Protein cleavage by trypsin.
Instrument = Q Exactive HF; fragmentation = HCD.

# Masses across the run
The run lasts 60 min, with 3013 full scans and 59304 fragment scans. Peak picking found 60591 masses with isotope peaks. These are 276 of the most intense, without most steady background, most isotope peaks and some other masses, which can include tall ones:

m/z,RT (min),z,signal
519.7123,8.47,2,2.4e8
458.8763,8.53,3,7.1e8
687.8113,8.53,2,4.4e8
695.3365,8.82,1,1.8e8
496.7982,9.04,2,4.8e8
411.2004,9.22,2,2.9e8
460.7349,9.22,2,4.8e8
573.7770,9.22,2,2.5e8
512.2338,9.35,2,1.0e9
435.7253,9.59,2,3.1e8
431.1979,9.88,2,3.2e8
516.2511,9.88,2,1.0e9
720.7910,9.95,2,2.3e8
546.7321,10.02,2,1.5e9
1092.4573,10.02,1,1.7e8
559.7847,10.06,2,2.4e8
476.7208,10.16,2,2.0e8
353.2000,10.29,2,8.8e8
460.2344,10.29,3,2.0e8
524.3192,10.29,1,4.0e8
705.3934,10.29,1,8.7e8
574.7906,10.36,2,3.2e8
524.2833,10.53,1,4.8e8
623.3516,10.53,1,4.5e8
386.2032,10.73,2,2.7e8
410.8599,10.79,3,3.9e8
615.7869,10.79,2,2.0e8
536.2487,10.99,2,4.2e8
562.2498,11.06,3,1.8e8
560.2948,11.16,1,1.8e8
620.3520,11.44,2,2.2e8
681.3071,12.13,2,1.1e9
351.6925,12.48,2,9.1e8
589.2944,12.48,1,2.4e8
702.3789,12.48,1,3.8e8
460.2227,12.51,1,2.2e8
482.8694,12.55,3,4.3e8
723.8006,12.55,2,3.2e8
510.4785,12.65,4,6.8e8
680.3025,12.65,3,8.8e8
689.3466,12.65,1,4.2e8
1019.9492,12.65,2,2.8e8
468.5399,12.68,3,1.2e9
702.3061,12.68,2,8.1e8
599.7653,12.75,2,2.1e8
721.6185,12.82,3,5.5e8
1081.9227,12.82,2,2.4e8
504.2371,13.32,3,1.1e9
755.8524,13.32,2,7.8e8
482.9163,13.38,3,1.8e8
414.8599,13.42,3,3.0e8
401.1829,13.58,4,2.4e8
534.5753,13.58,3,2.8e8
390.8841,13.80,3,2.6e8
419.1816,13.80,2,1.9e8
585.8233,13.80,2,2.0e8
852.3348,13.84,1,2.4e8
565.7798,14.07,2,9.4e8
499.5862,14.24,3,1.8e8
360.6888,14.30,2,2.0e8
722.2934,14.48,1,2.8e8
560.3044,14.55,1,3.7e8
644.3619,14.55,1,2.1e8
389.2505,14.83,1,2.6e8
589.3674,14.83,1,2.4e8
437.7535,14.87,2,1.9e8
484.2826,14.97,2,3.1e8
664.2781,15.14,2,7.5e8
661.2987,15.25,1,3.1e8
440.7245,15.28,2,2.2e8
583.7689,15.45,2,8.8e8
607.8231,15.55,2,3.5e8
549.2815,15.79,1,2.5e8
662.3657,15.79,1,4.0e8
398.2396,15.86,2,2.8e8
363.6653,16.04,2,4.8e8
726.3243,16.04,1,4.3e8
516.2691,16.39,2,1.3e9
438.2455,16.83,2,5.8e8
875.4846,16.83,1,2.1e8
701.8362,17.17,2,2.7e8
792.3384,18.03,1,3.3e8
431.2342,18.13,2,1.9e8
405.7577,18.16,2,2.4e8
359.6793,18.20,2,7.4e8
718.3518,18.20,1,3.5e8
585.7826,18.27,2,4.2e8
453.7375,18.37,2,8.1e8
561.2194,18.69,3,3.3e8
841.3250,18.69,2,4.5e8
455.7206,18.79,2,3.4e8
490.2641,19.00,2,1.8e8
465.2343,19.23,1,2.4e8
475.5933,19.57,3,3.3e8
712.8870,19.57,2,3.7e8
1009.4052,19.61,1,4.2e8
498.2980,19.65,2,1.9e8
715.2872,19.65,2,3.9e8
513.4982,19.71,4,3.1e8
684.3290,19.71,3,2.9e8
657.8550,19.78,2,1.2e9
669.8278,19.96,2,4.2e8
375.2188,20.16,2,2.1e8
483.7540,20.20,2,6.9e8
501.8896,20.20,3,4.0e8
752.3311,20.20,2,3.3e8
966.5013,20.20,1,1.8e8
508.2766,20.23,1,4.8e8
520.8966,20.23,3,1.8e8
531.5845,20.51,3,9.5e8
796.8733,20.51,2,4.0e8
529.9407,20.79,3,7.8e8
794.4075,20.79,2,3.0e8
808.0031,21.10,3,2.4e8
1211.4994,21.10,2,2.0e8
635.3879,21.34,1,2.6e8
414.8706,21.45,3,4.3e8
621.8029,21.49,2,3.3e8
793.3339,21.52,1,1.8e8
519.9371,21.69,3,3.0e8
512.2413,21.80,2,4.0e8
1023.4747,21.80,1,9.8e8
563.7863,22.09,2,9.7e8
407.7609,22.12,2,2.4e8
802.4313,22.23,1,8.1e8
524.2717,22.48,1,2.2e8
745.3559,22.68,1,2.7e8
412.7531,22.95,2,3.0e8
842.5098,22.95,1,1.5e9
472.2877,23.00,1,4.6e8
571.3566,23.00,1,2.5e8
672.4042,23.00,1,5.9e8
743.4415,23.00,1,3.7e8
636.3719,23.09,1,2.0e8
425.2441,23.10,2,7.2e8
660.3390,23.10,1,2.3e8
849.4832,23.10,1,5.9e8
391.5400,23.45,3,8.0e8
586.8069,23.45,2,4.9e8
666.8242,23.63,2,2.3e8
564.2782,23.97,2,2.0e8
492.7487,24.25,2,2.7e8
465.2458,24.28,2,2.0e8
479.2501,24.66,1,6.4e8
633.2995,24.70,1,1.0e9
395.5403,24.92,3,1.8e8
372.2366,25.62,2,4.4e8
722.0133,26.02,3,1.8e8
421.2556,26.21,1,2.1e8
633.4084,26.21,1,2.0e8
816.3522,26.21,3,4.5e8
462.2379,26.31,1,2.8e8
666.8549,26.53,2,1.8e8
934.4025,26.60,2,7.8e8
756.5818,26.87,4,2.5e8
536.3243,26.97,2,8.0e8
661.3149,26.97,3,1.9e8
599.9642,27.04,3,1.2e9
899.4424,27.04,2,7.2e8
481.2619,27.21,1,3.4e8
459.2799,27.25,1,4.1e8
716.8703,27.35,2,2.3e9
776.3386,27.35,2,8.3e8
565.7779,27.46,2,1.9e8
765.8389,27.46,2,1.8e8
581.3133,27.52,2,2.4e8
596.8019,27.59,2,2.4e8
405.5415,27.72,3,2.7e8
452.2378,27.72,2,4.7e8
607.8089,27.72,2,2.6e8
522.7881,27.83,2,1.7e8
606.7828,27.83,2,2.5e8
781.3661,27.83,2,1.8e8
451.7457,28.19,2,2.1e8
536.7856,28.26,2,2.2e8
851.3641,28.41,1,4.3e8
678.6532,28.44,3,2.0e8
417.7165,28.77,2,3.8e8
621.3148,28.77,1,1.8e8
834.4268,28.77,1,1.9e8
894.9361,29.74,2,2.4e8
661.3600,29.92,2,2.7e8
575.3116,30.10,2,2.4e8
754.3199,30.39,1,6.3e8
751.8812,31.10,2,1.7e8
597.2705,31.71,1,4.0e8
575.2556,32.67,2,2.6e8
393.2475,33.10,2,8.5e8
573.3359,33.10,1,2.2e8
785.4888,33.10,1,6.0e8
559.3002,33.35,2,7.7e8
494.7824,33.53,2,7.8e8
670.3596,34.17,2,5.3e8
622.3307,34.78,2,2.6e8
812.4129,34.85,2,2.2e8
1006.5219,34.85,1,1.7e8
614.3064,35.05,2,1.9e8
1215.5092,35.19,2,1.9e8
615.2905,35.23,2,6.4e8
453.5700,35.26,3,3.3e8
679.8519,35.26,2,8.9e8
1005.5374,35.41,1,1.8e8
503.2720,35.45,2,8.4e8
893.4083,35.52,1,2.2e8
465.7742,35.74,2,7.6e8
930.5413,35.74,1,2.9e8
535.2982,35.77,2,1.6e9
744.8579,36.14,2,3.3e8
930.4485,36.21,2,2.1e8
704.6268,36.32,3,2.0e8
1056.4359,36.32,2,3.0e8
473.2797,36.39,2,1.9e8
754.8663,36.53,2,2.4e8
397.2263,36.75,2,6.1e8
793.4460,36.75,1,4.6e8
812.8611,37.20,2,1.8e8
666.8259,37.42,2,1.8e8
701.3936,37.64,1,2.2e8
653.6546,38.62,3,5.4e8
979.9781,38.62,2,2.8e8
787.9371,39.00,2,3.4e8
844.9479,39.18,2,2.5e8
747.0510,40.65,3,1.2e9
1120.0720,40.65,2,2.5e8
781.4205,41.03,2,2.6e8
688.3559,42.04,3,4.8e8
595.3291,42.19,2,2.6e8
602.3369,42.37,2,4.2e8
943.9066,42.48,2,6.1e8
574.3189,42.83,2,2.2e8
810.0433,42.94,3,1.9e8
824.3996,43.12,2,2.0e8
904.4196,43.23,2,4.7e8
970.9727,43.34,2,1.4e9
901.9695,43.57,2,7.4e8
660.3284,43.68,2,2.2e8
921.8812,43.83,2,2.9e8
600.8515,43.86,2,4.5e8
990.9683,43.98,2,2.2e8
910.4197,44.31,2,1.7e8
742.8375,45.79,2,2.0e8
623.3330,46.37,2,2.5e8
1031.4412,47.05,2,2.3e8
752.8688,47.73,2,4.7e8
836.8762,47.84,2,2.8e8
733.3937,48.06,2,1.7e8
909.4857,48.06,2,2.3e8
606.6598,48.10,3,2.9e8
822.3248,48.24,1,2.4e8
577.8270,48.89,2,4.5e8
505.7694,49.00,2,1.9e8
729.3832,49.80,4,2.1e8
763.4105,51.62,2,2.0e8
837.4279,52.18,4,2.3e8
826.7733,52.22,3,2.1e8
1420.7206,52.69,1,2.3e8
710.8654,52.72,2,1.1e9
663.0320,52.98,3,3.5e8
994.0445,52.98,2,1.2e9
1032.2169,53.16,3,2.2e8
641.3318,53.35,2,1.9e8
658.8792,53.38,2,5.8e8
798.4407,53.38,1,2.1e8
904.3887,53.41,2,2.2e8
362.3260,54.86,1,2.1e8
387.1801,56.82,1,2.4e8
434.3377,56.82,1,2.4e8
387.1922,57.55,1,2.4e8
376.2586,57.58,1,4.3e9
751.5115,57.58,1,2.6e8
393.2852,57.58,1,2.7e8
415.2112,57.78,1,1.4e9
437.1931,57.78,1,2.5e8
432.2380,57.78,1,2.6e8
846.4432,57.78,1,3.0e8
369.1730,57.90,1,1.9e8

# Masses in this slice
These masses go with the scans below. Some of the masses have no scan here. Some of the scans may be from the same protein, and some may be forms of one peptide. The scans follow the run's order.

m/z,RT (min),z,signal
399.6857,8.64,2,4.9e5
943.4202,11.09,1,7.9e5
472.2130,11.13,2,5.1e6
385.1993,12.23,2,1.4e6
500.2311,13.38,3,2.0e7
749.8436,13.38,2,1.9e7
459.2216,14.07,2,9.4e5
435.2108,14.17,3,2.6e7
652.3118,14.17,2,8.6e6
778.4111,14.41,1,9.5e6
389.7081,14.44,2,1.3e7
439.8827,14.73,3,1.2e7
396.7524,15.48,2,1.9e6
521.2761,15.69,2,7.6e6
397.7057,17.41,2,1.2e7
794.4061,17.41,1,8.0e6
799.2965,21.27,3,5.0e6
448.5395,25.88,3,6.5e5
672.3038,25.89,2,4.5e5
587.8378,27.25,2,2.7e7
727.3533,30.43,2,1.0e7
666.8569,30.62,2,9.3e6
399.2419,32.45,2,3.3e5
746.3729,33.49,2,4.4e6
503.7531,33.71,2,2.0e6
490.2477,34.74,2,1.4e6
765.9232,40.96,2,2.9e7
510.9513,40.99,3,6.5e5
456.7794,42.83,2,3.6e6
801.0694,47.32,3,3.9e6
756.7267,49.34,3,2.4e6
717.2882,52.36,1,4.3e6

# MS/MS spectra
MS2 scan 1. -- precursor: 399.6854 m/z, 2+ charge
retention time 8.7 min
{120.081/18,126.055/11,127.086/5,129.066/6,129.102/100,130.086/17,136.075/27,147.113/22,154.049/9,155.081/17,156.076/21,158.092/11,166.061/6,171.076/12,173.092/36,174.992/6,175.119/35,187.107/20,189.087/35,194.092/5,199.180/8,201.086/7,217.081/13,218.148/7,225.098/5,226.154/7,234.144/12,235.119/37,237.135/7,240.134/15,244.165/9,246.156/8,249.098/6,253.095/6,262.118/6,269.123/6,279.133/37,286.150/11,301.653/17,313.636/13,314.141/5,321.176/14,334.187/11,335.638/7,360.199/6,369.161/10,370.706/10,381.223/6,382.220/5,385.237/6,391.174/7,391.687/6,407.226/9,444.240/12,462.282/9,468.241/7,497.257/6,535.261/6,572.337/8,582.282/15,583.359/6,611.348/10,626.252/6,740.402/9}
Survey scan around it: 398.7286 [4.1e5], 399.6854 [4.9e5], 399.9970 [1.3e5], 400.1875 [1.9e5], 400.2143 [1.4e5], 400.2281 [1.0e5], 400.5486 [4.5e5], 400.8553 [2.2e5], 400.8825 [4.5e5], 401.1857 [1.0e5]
Peak annotations: y1 +K 147.113 | y2 +S 234.144 | y3 +S 321.176 | y4 +F 468.241 | y5 +N 582.282 | b2 +SE 217.081 | y1-H2O 129.102 | y1-NH3 130.086 | a2 189.087 | p-NH3^2+ 391.174 | imm F 120.081
Suggested sequence: SENFSSK
Conf.: 0.95

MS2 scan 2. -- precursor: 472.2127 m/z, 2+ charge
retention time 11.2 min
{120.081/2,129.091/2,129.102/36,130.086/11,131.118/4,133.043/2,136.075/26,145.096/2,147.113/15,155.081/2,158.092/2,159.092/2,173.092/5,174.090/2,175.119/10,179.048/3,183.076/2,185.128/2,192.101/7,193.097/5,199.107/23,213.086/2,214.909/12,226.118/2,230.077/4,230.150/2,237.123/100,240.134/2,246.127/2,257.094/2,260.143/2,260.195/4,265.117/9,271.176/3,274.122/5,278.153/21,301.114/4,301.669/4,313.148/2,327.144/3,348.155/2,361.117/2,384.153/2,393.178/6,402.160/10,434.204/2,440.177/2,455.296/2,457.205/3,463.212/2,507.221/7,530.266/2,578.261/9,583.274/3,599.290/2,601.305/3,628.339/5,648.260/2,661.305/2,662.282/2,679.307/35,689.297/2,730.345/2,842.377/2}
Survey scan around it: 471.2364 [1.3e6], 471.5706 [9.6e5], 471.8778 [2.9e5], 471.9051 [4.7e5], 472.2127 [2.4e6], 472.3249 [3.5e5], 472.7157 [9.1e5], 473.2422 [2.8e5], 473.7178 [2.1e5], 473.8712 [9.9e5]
Peak annotations: y1 +K 147.113 | y2 +M 278.153 | y3 +D 393.178 | y4 +N 507.221 | y5 +A 578.261 | y6 +T 679.307 | y7 +Y 842.377 | b2 +TY 265.117 | y1-H2O 129.102 | y1-NH3 130.086 | y2-H2O 260.143 | y6-NH3 662.282 | b3-H2O 348.155 | b6-H2O 648.260 | a2 237.123 | p-H2O^2+ 463.212 | TA-CO internal 145.096 | TA-H2O internal 155.081 | TA internal 173.092 | ND internal 230.077 | AND internal 301.114 | NDM internal 361.117 | TAND internal 402.160 | imm Y 136.075
Suggested sequence: TYTANDMK
Conf.: 0.99

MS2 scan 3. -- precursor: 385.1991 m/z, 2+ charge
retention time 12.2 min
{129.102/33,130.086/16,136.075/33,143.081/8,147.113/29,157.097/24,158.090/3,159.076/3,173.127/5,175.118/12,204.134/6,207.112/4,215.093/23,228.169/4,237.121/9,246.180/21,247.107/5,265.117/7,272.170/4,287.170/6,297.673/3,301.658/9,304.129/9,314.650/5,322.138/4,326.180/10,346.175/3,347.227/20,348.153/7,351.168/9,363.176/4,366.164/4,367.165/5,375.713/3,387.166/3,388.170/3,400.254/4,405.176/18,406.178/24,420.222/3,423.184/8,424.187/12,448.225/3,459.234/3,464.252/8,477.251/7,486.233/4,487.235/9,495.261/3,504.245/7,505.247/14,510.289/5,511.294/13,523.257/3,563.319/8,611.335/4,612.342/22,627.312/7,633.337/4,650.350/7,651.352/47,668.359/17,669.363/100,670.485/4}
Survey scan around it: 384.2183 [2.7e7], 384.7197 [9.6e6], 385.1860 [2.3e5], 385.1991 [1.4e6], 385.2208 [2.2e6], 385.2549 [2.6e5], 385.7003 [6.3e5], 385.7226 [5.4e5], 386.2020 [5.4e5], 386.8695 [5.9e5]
Peak annotations: y1 +K 147.113 | y2 +G 204.134 | y3 +M(+15.99) 351.168 | y4 +L 464.252 | y5 +Y 627.312 | b2 +AA 143.081 | y1-H2O 129.102 | y1-NH3 130.086 | y3-CH4SO 287.170 | y4-CH4SO 400.254 | y5-CH4SO 563.319 | imm Y 136.075
Suggested sequence: AAYLM(+15.99)GK
Conf.: 0.99

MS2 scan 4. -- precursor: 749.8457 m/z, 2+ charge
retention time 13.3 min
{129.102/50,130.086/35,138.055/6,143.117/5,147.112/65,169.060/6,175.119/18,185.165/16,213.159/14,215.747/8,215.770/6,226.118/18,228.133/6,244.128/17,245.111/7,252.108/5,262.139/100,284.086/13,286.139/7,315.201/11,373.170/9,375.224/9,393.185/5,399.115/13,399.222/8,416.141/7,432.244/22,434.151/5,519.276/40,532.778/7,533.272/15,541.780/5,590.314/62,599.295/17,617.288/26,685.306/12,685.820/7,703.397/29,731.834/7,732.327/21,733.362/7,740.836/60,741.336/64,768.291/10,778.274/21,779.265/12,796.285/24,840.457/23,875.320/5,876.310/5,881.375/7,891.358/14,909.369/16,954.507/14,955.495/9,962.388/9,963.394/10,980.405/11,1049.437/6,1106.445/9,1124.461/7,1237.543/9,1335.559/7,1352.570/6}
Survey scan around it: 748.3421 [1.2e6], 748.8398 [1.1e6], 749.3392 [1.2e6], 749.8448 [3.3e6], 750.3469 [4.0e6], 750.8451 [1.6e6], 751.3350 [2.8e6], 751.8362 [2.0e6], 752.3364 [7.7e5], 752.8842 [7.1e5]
Peak annotations: y1 +K 147.112 | y2 +D 262.139 | y3 +I 375.224 | y4 +G 432.244 | y5 +S 519.276 | y6 +A 590.314 | y7 +I 703.397 | y8 +H 840.457 | y9 +N 954.507 | y10^2+ +Q 541.780 | y11^2+ +D 599.295 | b7 796.285 | b8 +I 909.369 | b9 +A 980.405 | b11 +SG 1124.461 | b12 +I 1237.543 | b13 +D 1352.570 | y1-H2O 129.102 | y1-NH3 130.086 | y2-H2O 244.128 | y2-NH3 245.111 | y10-H2O^2+ 532.778 | y10-NH3^2+ 533.272 | b2-H2O 169.060 | b3-H2O 284.086 | b4-H2O 399.115 | b7-H2O 778.274 | b7-NH3 779.265 | b8-H2O 891.358 | b9-H2O 962.388 | b11-H2O 1106.445 | a7 768.291 | a8 881.375 | p-H2O^2+ 740.836 | NH internal 252.108 | GID internal 286.139 | SGID internal 373.170 | GDDQ internal 416.141 | p-H2O^2+ M+1 741.336 | b9-H2O M+1 963.394
Suggested sequence: EGDDQNHIASGIDK
Conf.: 0.99

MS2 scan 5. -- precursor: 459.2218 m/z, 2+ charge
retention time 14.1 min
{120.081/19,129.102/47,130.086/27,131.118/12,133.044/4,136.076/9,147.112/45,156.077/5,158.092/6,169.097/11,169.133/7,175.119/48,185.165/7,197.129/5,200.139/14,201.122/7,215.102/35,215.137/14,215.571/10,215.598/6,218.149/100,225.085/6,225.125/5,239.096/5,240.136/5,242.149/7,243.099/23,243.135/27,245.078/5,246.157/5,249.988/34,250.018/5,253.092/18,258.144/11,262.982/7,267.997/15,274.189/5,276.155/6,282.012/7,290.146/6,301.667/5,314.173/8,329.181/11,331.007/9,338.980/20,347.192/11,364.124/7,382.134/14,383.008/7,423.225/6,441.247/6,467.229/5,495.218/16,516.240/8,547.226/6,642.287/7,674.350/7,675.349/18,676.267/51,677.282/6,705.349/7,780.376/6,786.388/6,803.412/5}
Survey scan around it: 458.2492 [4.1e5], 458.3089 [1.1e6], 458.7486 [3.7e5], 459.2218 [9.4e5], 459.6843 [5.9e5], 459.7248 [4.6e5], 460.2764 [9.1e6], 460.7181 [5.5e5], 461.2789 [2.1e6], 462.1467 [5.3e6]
Peak annotations: y1 +K 147.112 | y2 +E 276.155 | y3 +F 423.225 | y6 +DEI 780.376 | b2 +HD 253.092 | b3 +E 382.134 | b4 +I 495.218 | b5 +F 642.287 | y1-H2O 129.102 | y1-NH3 130.086 | y2-H2O 258.144 | b3-H2O 364.124 | imm F 120.081
Suggested sequence: HDEIFEK
Conf.: 0.99

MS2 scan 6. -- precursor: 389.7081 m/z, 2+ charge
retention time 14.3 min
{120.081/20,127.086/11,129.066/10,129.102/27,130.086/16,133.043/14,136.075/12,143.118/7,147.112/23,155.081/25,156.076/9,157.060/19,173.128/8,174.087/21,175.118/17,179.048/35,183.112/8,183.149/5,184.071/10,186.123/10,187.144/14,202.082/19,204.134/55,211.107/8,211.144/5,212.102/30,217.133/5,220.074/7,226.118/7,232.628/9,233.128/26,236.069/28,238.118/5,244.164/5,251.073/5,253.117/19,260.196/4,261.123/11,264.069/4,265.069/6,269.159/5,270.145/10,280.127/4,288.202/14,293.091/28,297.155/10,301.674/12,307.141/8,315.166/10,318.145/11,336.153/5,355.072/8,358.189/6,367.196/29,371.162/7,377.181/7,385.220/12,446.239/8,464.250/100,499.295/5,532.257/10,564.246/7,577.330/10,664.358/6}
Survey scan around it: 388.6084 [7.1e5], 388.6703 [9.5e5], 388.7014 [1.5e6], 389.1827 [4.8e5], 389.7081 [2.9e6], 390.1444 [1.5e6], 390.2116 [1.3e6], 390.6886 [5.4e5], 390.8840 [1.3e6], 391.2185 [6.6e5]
Peak annotations: y1 +K 147.112 | y2 +G 204.134 | y3 +Y 367.196 | y4 +P 464.250 | y4^2+ 232.628 | y5 +L 577.330 | y6 +S 664.358 | b2 +NS 202.082 | b3 +L 315.166 | y1-H2O 129.102 | y1-NH3 130.086 | y2-H2O 186.123 | y4-H2O 446.239 | b2-H2O 184.071 | b3-H2O 297.155 | a2 174.087 | PYG internal 318.145 | imm Y 136.075
Suggested sequence: NSLPYGK
Conf.: 0.99

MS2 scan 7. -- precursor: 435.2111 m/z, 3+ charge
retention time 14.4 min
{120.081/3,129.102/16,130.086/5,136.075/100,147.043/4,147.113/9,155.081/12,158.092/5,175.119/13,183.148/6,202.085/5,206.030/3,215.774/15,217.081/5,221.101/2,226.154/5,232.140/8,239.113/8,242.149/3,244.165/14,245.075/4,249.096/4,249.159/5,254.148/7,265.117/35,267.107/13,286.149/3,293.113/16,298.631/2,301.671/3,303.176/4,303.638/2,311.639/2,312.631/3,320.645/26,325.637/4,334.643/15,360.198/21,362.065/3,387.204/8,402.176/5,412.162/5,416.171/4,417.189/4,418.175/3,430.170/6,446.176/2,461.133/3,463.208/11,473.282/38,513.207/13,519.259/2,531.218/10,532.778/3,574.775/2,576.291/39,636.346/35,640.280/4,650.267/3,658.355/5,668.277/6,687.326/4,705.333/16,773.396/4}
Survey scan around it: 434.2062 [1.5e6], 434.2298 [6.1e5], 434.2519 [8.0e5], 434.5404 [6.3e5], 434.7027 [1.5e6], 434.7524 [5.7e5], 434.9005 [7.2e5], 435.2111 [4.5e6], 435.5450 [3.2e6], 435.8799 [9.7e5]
Peak annotations: y1 +R 175.119 | y2 +G 232.140 | y3 +Q 360.198 | y4 +L 473.282 | y5 +Y 636.346 | y6 +H 773.396 | y6^2+ 387.204 | y8^2+ +YT 519.259 | b2 +HE 267.107 | b3 +Y 430.170 | b4 +T 531.218 | b5 +H 668.277 | b5^2+ 334.643 | b6^2+ +Y 416.171 | y1-NH3 158.092 | y9-H2O^2+ 574.775 | b2-H2O 249.096 | b3-H2O 412.162 | b4-H2O 513.207 | b5-H2O 650.267 | b5-H2O^2+ 325.637 | a2 239.113 | a3 402.176 | a5 640.280 | LQ internal 242.149 | YT internal 265.117 | EY internal 293.113 | imm Y 136.075
Suggested sequence: HEYTHYLQGR
Conf.: 0.99

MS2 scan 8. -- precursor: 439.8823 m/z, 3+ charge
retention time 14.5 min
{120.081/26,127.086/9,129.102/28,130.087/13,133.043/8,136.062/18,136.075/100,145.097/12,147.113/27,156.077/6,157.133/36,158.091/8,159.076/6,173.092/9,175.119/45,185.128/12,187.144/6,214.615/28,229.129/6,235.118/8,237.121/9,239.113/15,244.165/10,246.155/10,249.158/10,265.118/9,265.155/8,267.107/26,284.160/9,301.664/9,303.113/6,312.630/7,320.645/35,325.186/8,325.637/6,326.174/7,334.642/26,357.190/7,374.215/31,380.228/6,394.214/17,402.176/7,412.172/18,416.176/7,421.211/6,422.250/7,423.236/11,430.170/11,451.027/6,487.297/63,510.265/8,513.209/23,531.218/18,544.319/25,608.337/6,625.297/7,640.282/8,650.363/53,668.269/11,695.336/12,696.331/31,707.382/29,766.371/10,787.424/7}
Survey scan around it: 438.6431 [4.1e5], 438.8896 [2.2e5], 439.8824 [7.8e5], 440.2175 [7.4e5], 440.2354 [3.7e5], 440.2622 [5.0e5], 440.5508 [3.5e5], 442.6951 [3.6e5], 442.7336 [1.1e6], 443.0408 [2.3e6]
Peak annotations: y1 +R 175.119 | y2 +A 246.155 | y3 +Q 374.215 | y4 +L 487.297 | y5 +Y 650.363 | y6 +H 787.424 | y6^2+ 394.214 | b2 +HE 267.107 | b3 +Y 430.170 | b4 +T 531.218 | b5 +H 668.269 | b5^2+ 334.642 | b6^2+ +Y 416.176 | y1-NH3 158.091 | y2-NH3 229.129 | y3-NH3 357.190 | b4-H2O 513.209 | b5-H2O^2+ 325.637 | a2 239.113 | a3 402.176 | a5 640.282 | YT-CO internal 237.121 | YT internal 265.118 | imm Y 136.075
Suggested sequence: HEYTHYLQAR
Conf.: 0.99

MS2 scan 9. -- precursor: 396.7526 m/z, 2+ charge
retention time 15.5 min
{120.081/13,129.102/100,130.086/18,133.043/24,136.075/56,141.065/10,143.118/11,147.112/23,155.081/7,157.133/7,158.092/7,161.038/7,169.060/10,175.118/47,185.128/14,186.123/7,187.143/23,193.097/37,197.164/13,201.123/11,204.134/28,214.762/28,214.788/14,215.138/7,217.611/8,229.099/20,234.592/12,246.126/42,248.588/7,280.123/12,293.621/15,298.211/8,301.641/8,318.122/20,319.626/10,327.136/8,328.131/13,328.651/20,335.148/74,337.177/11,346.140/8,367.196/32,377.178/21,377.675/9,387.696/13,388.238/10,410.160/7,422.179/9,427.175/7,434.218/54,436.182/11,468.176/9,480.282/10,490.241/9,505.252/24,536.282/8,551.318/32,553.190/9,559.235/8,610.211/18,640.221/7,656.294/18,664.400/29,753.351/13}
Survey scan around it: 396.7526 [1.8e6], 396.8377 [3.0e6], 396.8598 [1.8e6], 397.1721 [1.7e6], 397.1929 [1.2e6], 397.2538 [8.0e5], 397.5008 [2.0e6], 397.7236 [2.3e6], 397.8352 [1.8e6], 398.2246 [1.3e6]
Peak annotations: y1 +K 147.112 | y2 +G 204.134 | y3 +Y 367.196 | y4 +L 480.282 | y5 +A 551.318 | y6 +L 664.400 | y1-H2O 129.102 | y1-NH3 130.086 | y2-H2O 186.123 | p-NH3^2+ 388.238 | LAL internal 298.211 | imm Y 136.075
Suggested sequence: KLALYGK
Conf.: 0.99

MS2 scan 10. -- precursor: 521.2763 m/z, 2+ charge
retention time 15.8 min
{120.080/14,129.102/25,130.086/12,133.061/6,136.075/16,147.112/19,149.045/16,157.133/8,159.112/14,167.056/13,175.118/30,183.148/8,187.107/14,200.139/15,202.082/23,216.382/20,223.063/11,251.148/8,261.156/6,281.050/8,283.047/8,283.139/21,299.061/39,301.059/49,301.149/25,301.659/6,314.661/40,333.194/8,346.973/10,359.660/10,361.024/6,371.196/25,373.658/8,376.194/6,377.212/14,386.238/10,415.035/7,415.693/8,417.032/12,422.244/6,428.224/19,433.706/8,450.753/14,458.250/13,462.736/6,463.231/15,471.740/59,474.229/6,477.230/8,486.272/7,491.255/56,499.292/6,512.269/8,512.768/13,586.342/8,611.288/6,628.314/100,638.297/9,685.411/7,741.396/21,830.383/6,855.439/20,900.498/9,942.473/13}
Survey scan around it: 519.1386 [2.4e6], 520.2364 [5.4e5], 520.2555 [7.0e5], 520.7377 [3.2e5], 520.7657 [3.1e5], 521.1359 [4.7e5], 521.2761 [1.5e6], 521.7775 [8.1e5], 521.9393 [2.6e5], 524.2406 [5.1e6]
Peak annotations: y1 +R 175.118 | y3 +TT 377.212 | y4 +N 491.255 | y5 +H 628.314 | y5^2+ 314.661 | y6 +I 741.396 | y7 +N 855.439 | y7^2+ 428.224 | y8 +S 942.473 | y8^2+ 471.740 | b2 +VS 187.107 | b3 +N 301.149 | y4-NH3 474.229 | y5-NH3 611.288 | y8-H2O^2+ 462.736 | y8-NH3^2+ 463.231 | b3-H2O 283.139 | a2 159.112 | p-H2O^2+ 512.269 | SN internal 202.082 | IH internal 251.148
Suggested sequence: VSNIHNTTR
Conf.: 0.99

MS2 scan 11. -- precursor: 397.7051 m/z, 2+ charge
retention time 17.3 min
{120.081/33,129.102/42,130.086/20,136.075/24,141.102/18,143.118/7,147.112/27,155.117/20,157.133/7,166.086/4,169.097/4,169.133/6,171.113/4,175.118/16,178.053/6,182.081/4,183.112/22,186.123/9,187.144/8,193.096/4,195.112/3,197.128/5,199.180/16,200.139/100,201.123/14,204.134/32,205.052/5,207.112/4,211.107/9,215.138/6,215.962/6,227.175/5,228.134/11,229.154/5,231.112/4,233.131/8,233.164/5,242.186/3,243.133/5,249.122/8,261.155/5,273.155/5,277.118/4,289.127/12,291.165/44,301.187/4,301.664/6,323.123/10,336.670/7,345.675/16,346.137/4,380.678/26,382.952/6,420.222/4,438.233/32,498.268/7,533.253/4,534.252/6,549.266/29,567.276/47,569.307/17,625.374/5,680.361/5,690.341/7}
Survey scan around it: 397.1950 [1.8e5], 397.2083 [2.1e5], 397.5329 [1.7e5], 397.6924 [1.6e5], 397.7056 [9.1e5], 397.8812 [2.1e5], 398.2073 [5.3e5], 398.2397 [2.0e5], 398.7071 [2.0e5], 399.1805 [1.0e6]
Peak annotations: y1 +K 147.112 | y2 +G 204.134 | y3 +S 291.165 | y4 +F 438.233 | y5 +E 567.276 | y6 +I 680.361 | b2 +NI 228.134 | y1-H2O 129.102 | y1-NH3 130.086 | y2-H2O 186.123 | y3-H2O 273.155 | y4-H2O 420.222 | y5-H2O 549.266 | b2-NH3 211.107 | a2 200.139 | IE-CO internal 215.138 | IE internal 243.133 | EF-CO internal 249.122 | EF internal 277.118 | imm F 120.081
Suggested sequence: NIEFSGK
Conf.: 0.99

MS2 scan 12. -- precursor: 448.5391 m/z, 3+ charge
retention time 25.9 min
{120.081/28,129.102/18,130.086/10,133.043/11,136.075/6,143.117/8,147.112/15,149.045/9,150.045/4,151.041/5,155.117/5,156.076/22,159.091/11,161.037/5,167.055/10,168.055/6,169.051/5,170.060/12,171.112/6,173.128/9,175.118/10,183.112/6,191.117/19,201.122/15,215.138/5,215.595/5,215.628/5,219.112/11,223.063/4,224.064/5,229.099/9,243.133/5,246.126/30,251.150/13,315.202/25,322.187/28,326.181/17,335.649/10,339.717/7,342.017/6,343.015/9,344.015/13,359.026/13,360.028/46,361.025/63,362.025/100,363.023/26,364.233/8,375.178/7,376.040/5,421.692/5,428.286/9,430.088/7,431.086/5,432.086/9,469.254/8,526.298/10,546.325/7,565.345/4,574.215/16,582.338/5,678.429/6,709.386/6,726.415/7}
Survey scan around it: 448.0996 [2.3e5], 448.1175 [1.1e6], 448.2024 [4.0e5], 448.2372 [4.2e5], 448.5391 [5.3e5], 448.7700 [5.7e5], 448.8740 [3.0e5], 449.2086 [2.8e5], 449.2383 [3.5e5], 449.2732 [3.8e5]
Peak annotations: y1 +H 156.076 | y5^2+ 335.649 | y7^2+ +TA 421.692 | a1 133.043 | a2 246.126 | imm F 120.081
Suggested sequence: C(+57.02)LEVTAHEFTH
Conf.: 0.30

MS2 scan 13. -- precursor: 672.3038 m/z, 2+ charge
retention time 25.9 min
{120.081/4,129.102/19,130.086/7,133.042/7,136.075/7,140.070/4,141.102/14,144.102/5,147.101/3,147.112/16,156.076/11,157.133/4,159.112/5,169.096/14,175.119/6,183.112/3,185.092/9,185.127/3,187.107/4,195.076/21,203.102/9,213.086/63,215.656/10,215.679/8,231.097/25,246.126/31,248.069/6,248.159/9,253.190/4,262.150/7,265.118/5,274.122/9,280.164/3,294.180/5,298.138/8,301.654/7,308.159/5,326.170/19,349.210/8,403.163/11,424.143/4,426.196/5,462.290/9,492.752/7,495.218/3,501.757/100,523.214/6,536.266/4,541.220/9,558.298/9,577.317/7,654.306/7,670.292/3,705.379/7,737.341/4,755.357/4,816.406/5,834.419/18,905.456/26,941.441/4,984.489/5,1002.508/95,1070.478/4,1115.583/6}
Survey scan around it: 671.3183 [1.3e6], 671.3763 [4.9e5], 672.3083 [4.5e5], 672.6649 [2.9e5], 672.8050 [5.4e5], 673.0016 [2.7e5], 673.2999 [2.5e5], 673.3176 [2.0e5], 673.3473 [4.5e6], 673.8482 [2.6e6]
Peak annotations: none
Suggested sequence: not identified

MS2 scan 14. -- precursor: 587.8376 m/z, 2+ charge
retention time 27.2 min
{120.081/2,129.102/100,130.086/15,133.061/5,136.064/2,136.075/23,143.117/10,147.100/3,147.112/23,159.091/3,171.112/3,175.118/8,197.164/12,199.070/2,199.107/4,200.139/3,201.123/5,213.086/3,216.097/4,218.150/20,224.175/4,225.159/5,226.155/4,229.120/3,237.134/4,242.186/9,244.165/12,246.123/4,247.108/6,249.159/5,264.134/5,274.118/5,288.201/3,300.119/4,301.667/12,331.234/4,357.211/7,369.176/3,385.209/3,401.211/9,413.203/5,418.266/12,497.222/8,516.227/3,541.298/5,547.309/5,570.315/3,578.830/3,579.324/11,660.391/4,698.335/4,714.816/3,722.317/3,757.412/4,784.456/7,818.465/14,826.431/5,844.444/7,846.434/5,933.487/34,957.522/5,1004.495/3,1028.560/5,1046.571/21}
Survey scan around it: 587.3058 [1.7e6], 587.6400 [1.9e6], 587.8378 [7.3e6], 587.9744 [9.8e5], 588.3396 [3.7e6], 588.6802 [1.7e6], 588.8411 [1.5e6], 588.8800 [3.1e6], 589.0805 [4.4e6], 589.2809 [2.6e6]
Peak annotations: y1 +K 147.112 | y2 +A 218.150 | y3 +L 331.234 | y4 +S 418.266 | y5 +E 547.309 | y6 +L 660.391 | y8 +GT 818.465 | y9 +D 933.487 | y10 +L 1046.571 | b2 +KL 242.186 | b3 +D 357.211 | b7 757.412 | b8 +S 844.444 | b9 +L 957.522 | b10 +A 1028.560 | y1-H2O 129.102 | y1-NH3 130.086 | y2-H2O 200.139 | y2-NH3 201.123 | b2-H2O 224.175 | b2-NH3 225.159 | b8-H2O 826.431 | p-H2O^2+ 578.830 | p-NH3^2+ 579.324 | LD internal 229.120
Suggested sequence: KLDGTLESLAK
Conf.: 0.99

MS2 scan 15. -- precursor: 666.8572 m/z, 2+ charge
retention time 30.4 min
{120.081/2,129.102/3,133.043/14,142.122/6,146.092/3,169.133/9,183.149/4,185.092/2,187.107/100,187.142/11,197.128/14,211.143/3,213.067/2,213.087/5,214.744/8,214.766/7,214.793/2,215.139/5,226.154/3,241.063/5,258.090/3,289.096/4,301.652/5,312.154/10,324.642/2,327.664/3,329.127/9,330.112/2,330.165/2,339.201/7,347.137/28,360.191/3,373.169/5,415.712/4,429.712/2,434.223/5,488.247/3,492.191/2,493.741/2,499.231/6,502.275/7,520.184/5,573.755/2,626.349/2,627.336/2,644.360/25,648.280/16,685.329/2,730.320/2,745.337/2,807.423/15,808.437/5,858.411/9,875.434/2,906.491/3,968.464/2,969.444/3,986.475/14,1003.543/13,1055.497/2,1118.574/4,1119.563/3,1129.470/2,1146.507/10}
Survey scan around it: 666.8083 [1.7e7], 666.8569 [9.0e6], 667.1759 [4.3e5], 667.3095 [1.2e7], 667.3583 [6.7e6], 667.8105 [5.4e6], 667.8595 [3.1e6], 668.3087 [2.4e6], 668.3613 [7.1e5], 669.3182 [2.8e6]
Peak annotations: y4 434.223 | y6 +PI 644.360 | y7 +Y 807.423 | y8 +V 906.491 | y9 +P 1003.543 | y9^2+ 502.275 | y10 +D 1118.574 | b2 +IT 215.139 | b3 +D 330.165 | y1-H2O 129.102 | y6-H2O 626.349 | y6-NH3 627.336 | b2-H2O 197.128 | b3-H2O 312.154 | a2 187.142 | PVY internal 360.191
Suggested sequence: ITDPVYPIGTEK
Conf.: 0.99

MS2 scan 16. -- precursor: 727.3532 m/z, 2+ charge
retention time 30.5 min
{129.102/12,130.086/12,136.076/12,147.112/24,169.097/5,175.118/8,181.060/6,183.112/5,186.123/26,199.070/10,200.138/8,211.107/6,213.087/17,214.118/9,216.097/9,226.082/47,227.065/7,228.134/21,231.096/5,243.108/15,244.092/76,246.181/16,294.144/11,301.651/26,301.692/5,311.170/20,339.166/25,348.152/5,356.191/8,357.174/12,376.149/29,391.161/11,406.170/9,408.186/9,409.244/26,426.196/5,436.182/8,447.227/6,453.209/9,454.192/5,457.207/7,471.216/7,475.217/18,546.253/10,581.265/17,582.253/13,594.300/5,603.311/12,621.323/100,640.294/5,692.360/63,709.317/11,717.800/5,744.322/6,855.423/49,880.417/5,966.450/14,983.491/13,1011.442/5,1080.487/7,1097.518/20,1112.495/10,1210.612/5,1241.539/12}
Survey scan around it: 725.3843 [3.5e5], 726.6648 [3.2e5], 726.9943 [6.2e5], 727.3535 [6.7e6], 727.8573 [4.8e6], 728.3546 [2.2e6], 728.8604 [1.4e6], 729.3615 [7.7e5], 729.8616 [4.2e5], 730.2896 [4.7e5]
Peak annotations: y1 +K 147.112 | y2 +V 246.181 | y3 +Y 409.244 | y5 +PD 621.323 | y6 +A 692.360 | y7 +Y 855.423 | y8 +Q 983.491 | y9 +N 1097.518 | y10 +L 1210.612 | b2 +EN 244.092 | b3 +L 357.174 | b4 +N 471.216 | y1-H2O 129.102 | y1-NH3 130.086 | y5-H2O 603.311 | y8-NH3 966.450 | y9-NH3 1080.487 | b2-H2O 226.082 | b2-NH3 227.065 | b3-H2O 339.166 | b4-H2O 453.209 | b4-NH3 454.192 | b5-H2O 581.265 | b5-NH3 582.253 | b6-H2O 744.322 | a2 216.097 | AP internal 169.097 | NL-CO internal 200.138 | PD internal 213.087 | NL internal 228.134 | NQ internal 243.108 | LNQ internal 356.191 | PDY internal 376.149 | NQY internal 406.170 | PDYV internal 475.217 | imm Y 136.076
Suggested sequence: ENLNQYAPDYVK
Conf.: 0.99

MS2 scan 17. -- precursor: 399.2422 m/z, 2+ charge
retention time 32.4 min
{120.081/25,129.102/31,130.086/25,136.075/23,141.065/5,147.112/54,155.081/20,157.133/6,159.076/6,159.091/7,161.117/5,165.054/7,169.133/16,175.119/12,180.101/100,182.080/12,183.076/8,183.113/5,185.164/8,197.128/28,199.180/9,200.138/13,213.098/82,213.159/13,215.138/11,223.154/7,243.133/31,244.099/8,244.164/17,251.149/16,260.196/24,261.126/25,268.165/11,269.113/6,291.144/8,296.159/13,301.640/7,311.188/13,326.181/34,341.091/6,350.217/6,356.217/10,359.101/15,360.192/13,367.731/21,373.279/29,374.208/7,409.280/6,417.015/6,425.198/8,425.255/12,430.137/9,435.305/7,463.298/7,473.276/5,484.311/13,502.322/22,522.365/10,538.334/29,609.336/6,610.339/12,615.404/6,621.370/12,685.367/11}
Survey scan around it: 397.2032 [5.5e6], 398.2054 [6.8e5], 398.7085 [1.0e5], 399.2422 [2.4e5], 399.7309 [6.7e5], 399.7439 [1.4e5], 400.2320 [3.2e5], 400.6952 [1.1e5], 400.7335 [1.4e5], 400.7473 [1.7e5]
Peak annotations: y1 +K 147.112 | y2 +I 260.196 | y3 +L 373.279 | y4 +E 502.322 | y5 +I 615.404 | b2 +(-17.03)-QA 183.076 | b3 +I 296.159 | b4 +E 425.198 | y1-H2O 129.102 | y1-NH3 130.086 | y4-H2O 484.311 | a2 155.081 | a3 268.165 | IEL internal 356.217
Suggested sequence: (-17.03)-QAIELIK
Conf.: 0.50
Other possibilities: (-17.03)-QALEILK, 0.50

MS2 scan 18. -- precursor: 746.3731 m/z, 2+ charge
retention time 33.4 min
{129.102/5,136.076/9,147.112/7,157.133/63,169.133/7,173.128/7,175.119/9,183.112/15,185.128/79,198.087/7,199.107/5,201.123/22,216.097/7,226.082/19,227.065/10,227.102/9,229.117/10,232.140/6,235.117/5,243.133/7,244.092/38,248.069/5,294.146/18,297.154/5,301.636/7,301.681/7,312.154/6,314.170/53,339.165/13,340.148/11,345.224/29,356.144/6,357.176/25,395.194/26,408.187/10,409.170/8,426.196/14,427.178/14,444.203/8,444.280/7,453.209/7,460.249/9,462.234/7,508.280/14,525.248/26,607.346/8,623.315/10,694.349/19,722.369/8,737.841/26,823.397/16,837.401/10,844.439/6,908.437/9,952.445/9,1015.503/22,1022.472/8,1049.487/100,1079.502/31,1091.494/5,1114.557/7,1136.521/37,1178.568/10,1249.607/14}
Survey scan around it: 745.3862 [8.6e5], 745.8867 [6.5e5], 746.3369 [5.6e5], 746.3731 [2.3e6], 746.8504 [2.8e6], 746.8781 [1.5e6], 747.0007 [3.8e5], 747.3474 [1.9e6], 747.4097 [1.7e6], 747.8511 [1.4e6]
Peak annotations: y1 +K 147.112 | y2 +M(+15.99) 294.146 | y3 +T 395.194 | y4 +L 508.280 | y5 +V 607.346 | y6 +D 722.369 | y7 +D 837.401 | y8 +A 908.437 | y9 +N 1022.472 | y10 +G 1079.502 | y11 +V 1178.568 | b2 +AL 185.128 | b3 +E 314.170 | y1-H2O 129.102 | y4-CH4SO 444.280 | y8-CH4SO 844.439 | y10-CH4SO 1015.503 | a2 157.133
Suggested sequence: ALEVGNADDVLTM(+15.99)K
Conf.: 0.99

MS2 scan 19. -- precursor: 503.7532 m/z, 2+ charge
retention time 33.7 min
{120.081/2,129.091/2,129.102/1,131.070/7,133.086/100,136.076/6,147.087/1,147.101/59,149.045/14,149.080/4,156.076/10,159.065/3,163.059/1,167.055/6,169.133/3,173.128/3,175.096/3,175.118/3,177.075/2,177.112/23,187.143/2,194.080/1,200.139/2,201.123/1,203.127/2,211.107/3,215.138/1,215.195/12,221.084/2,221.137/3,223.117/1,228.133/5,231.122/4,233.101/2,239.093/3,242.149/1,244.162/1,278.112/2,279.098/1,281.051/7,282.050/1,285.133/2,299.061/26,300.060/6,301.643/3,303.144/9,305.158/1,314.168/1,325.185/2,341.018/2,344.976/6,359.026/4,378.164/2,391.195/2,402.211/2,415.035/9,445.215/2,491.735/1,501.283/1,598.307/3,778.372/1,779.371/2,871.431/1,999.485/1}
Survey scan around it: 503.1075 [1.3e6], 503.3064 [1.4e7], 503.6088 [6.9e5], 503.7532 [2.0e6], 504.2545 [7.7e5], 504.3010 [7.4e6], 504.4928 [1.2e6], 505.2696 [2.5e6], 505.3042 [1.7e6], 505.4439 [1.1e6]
Peak annotations: y1 +H 156.076 | y2 +F 303.144 | y3 +V 402.211 | y4 +V 501.283 | y6 +YD 779.371 | b2 +VQ 228.133 | b3 +Y 391.195 | y2-H2O 285.133 | y7-H2O^2+ 445.215 | b2-NH3 211.107 | a2 200.139 | imm F 120.081 | imm Y 136.076
Suggested sequence: VQYDVVFH
Conf.: 0.85

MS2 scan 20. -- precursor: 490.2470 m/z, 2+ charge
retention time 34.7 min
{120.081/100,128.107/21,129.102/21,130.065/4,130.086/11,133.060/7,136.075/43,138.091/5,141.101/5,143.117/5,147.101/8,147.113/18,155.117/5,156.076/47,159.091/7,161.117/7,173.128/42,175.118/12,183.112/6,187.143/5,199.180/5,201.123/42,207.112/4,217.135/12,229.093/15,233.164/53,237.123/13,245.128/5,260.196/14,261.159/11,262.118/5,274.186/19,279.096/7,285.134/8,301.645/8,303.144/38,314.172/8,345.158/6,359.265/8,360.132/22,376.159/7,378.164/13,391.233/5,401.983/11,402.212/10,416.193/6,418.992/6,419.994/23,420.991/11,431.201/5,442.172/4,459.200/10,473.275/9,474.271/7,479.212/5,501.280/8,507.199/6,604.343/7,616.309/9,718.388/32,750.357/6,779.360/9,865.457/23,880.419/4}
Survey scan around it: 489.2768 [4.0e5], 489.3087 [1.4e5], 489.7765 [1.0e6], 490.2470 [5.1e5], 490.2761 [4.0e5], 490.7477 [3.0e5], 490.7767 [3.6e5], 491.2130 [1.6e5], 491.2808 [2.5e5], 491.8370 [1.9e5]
Peak annotations: y1 +H 156.076 | y2 +F 303.144 | y3 +V 402.212 | y4 +V 501.280 | y5 +D 616.309 | y7 +TY 880.419 | b2 +VT 201.123 | b4 +YD 479.212 | y2-H2O 285.134 | b2-H2O 183.112 | a2 173.128 | DVV internal 314.172 | YDV internal 378.164 | imm F 120.081 | imm Y 136.075
Suggested sequence: VTYDVVFH
Conf.: 0.99

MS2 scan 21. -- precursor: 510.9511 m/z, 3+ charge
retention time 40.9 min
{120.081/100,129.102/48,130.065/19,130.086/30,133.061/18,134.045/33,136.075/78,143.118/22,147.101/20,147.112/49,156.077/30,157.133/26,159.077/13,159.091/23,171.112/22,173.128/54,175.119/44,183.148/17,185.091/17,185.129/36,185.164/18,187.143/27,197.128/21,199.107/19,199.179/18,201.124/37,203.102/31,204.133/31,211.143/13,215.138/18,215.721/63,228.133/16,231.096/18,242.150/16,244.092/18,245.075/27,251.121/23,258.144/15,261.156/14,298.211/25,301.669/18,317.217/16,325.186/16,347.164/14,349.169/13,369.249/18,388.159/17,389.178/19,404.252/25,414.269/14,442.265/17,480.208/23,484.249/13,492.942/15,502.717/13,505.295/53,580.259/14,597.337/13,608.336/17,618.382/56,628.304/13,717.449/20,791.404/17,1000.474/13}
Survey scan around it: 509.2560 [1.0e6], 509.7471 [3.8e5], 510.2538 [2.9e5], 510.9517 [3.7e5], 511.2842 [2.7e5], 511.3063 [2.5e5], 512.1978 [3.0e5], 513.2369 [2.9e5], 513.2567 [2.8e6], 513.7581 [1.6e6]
Peak annotations: y1 +K 147.112 | y2 +G 204.133 | y3 +L 317.217 | y4 +S 404.252 | y5 +T 505.295 | y6 +I 618.382 | y7 +V 717.449 | b2 +LG 171.112 | b5 +TAV 442.265 | y1-H2O 129.102 | y1-NH3 130.086 | b4-H2O 325.186 | a2 143.118 | a5 414.269 | SLG internal 258.144
Suggested sequence: LGTAVQDEVITSLGK
Conf.: 0.99

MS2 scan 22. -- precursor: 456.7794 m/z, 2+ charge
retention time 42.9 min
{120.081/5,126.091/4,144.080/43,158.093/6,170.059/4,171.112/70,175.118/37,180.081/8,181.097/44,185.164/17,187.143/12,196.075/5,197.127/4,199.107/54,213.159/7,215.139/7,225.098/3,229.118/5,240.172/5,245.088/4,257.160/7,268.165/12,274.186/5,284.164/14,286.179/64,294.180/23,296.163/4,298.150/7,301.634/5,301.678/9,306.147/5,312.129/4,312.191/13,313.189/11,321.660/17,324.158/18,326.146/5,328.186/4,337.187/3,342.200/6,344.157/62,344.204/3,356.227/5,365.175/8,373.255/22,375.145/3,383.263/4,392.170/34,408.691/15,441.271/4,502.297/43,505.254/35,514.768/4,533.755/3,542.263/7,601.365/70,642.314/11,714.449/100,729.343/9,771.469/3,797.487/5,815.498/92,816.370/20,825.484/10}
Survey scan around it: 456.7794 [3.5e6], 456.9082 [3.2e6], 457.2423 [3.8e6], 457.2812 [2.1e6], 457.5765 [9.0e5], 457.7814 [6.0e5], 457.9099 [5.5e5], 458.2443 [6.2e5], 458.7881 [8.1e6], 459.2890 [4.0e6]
Peak annotations: y1 +R 175.118 | y2 +V 274.186 | y3 +V 373.255 | y4 +E 502.297 | y5 +V 601.365 | y6 +L 714.449 | y7 +T 815.498 | b2 +PT 199.107 | b3 +L 312.191 | y1-NH3 158.093 | y2-NH3 257.160 | y3-NH3 356.227 | y7-H2O 797.487 | b2-H2O 181.097 | b3-H2O 294.180 | a2 171.112 | LV-CO internal 185.164 | TL-CO internal 187.143 | TL-H2O internal 197.127 | LV internal 213.159 | TL internal 215.139 | VE internal 229.118 | VEV internal 328.186 | LVE internal 342.200 | LVEV internal 441.271
Suggested sequence: PTLVEVVR
Conf.: 0.99

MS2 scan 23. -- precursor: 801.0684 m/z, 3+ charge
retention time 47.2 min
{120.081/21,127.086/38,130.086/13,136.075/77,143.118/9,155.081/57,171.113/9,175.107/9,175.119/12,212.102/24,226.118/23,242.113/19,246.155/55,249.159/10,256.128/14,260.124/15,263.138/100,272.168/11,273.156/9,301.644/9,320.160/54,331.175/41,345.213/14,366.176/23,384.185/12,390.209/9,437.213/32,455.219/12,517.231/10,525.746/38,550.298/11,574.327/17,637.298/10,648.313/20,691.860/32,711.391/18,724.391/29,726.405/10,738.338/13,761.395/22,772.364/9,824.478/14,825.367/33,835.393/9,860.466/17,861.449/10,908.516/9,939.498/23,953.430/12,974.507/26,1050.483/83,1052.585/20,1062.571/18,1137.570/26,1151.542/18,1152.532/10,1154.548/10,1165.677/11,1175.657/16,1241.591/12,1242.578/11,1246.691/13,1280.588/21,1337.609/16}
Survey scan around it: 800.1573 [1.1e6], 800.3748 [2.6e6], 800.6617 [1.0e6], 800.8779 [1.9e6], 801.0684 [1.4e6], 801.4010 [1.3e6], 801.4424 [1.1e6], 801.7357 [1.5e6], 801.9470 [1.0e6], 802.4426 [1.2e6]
Peak annotations: y1 +R 175.119 | y2 +A 246.155 | y5 +FED 637.298 | y6 +T 738.338 | y7 +S 825.367 | y8 +Q 953.430 | y9 +P 1050.483 | y9^2+ 525.746 | b5 648.313 | b6 +L 761.395 | b7 +V 860.466 | b8 +N 974.507 | b9 +Y 1137.570 | y9-NH3^2+ 517.231 | a2 249.159 | imm F 120.081 | imm Y 136.075
Suggested sequence: IYYHALVNYLTPQSTFEDAR
Conf.: 0.99

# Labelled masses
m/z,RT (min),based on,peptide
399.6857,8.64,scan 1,SENFSSK
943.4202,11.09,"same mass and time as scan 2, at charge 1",TYTANDMK
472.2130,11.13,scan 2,TYTANDMK
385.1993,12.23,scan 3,AAYLM(+15.99)GK
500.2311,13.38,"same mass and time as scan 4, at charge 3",EGDDQNHIASGIDK
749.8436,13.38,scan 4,EGDDQNHIASGIDK
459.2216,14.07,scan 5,HDEIFEK
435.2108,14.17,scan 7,HEYTHYLQGR
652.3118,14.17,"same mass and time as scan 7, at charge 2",HEYTHYLQGR
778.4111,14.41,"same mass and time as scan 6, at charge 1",NSLPYGK
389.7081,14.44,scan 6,NSLPYGK
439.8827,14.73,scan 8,HEYTHYLQAR
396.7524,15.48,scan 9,KLALYGK
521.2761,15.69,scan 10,VSNIHNTTR
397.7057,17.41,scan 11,NIEFSGK
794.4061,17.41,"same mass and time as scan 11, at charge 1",NIEFSGK
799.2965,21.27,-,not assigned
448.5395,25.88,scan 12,C(+57.02)LEVTAHEFTH (only a guess)
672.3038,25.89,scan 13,not assigned
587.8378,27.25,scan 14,KLDGTLESLAK
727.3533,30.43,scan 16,ENLNQYAPDYVK
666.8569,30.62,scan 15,ITDPVYPIGTEK
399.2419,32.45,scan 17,(-17.03)-QAIELIK (I or L uncertain)
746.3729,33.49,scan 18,ALEVGNADDVLTM(+15.99)K
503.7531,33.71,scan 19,VQYDVVFH
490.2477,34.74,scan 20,VTYDVVFH
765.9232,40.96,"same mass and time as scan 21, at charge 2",LGTAVQDEVITSLGK
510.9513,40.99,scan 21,LGTAVQDEVITSLGK
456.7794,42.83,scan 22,PTLVEVVR
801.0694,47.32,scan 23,IYYHALVNYLTPQSTFEDAR
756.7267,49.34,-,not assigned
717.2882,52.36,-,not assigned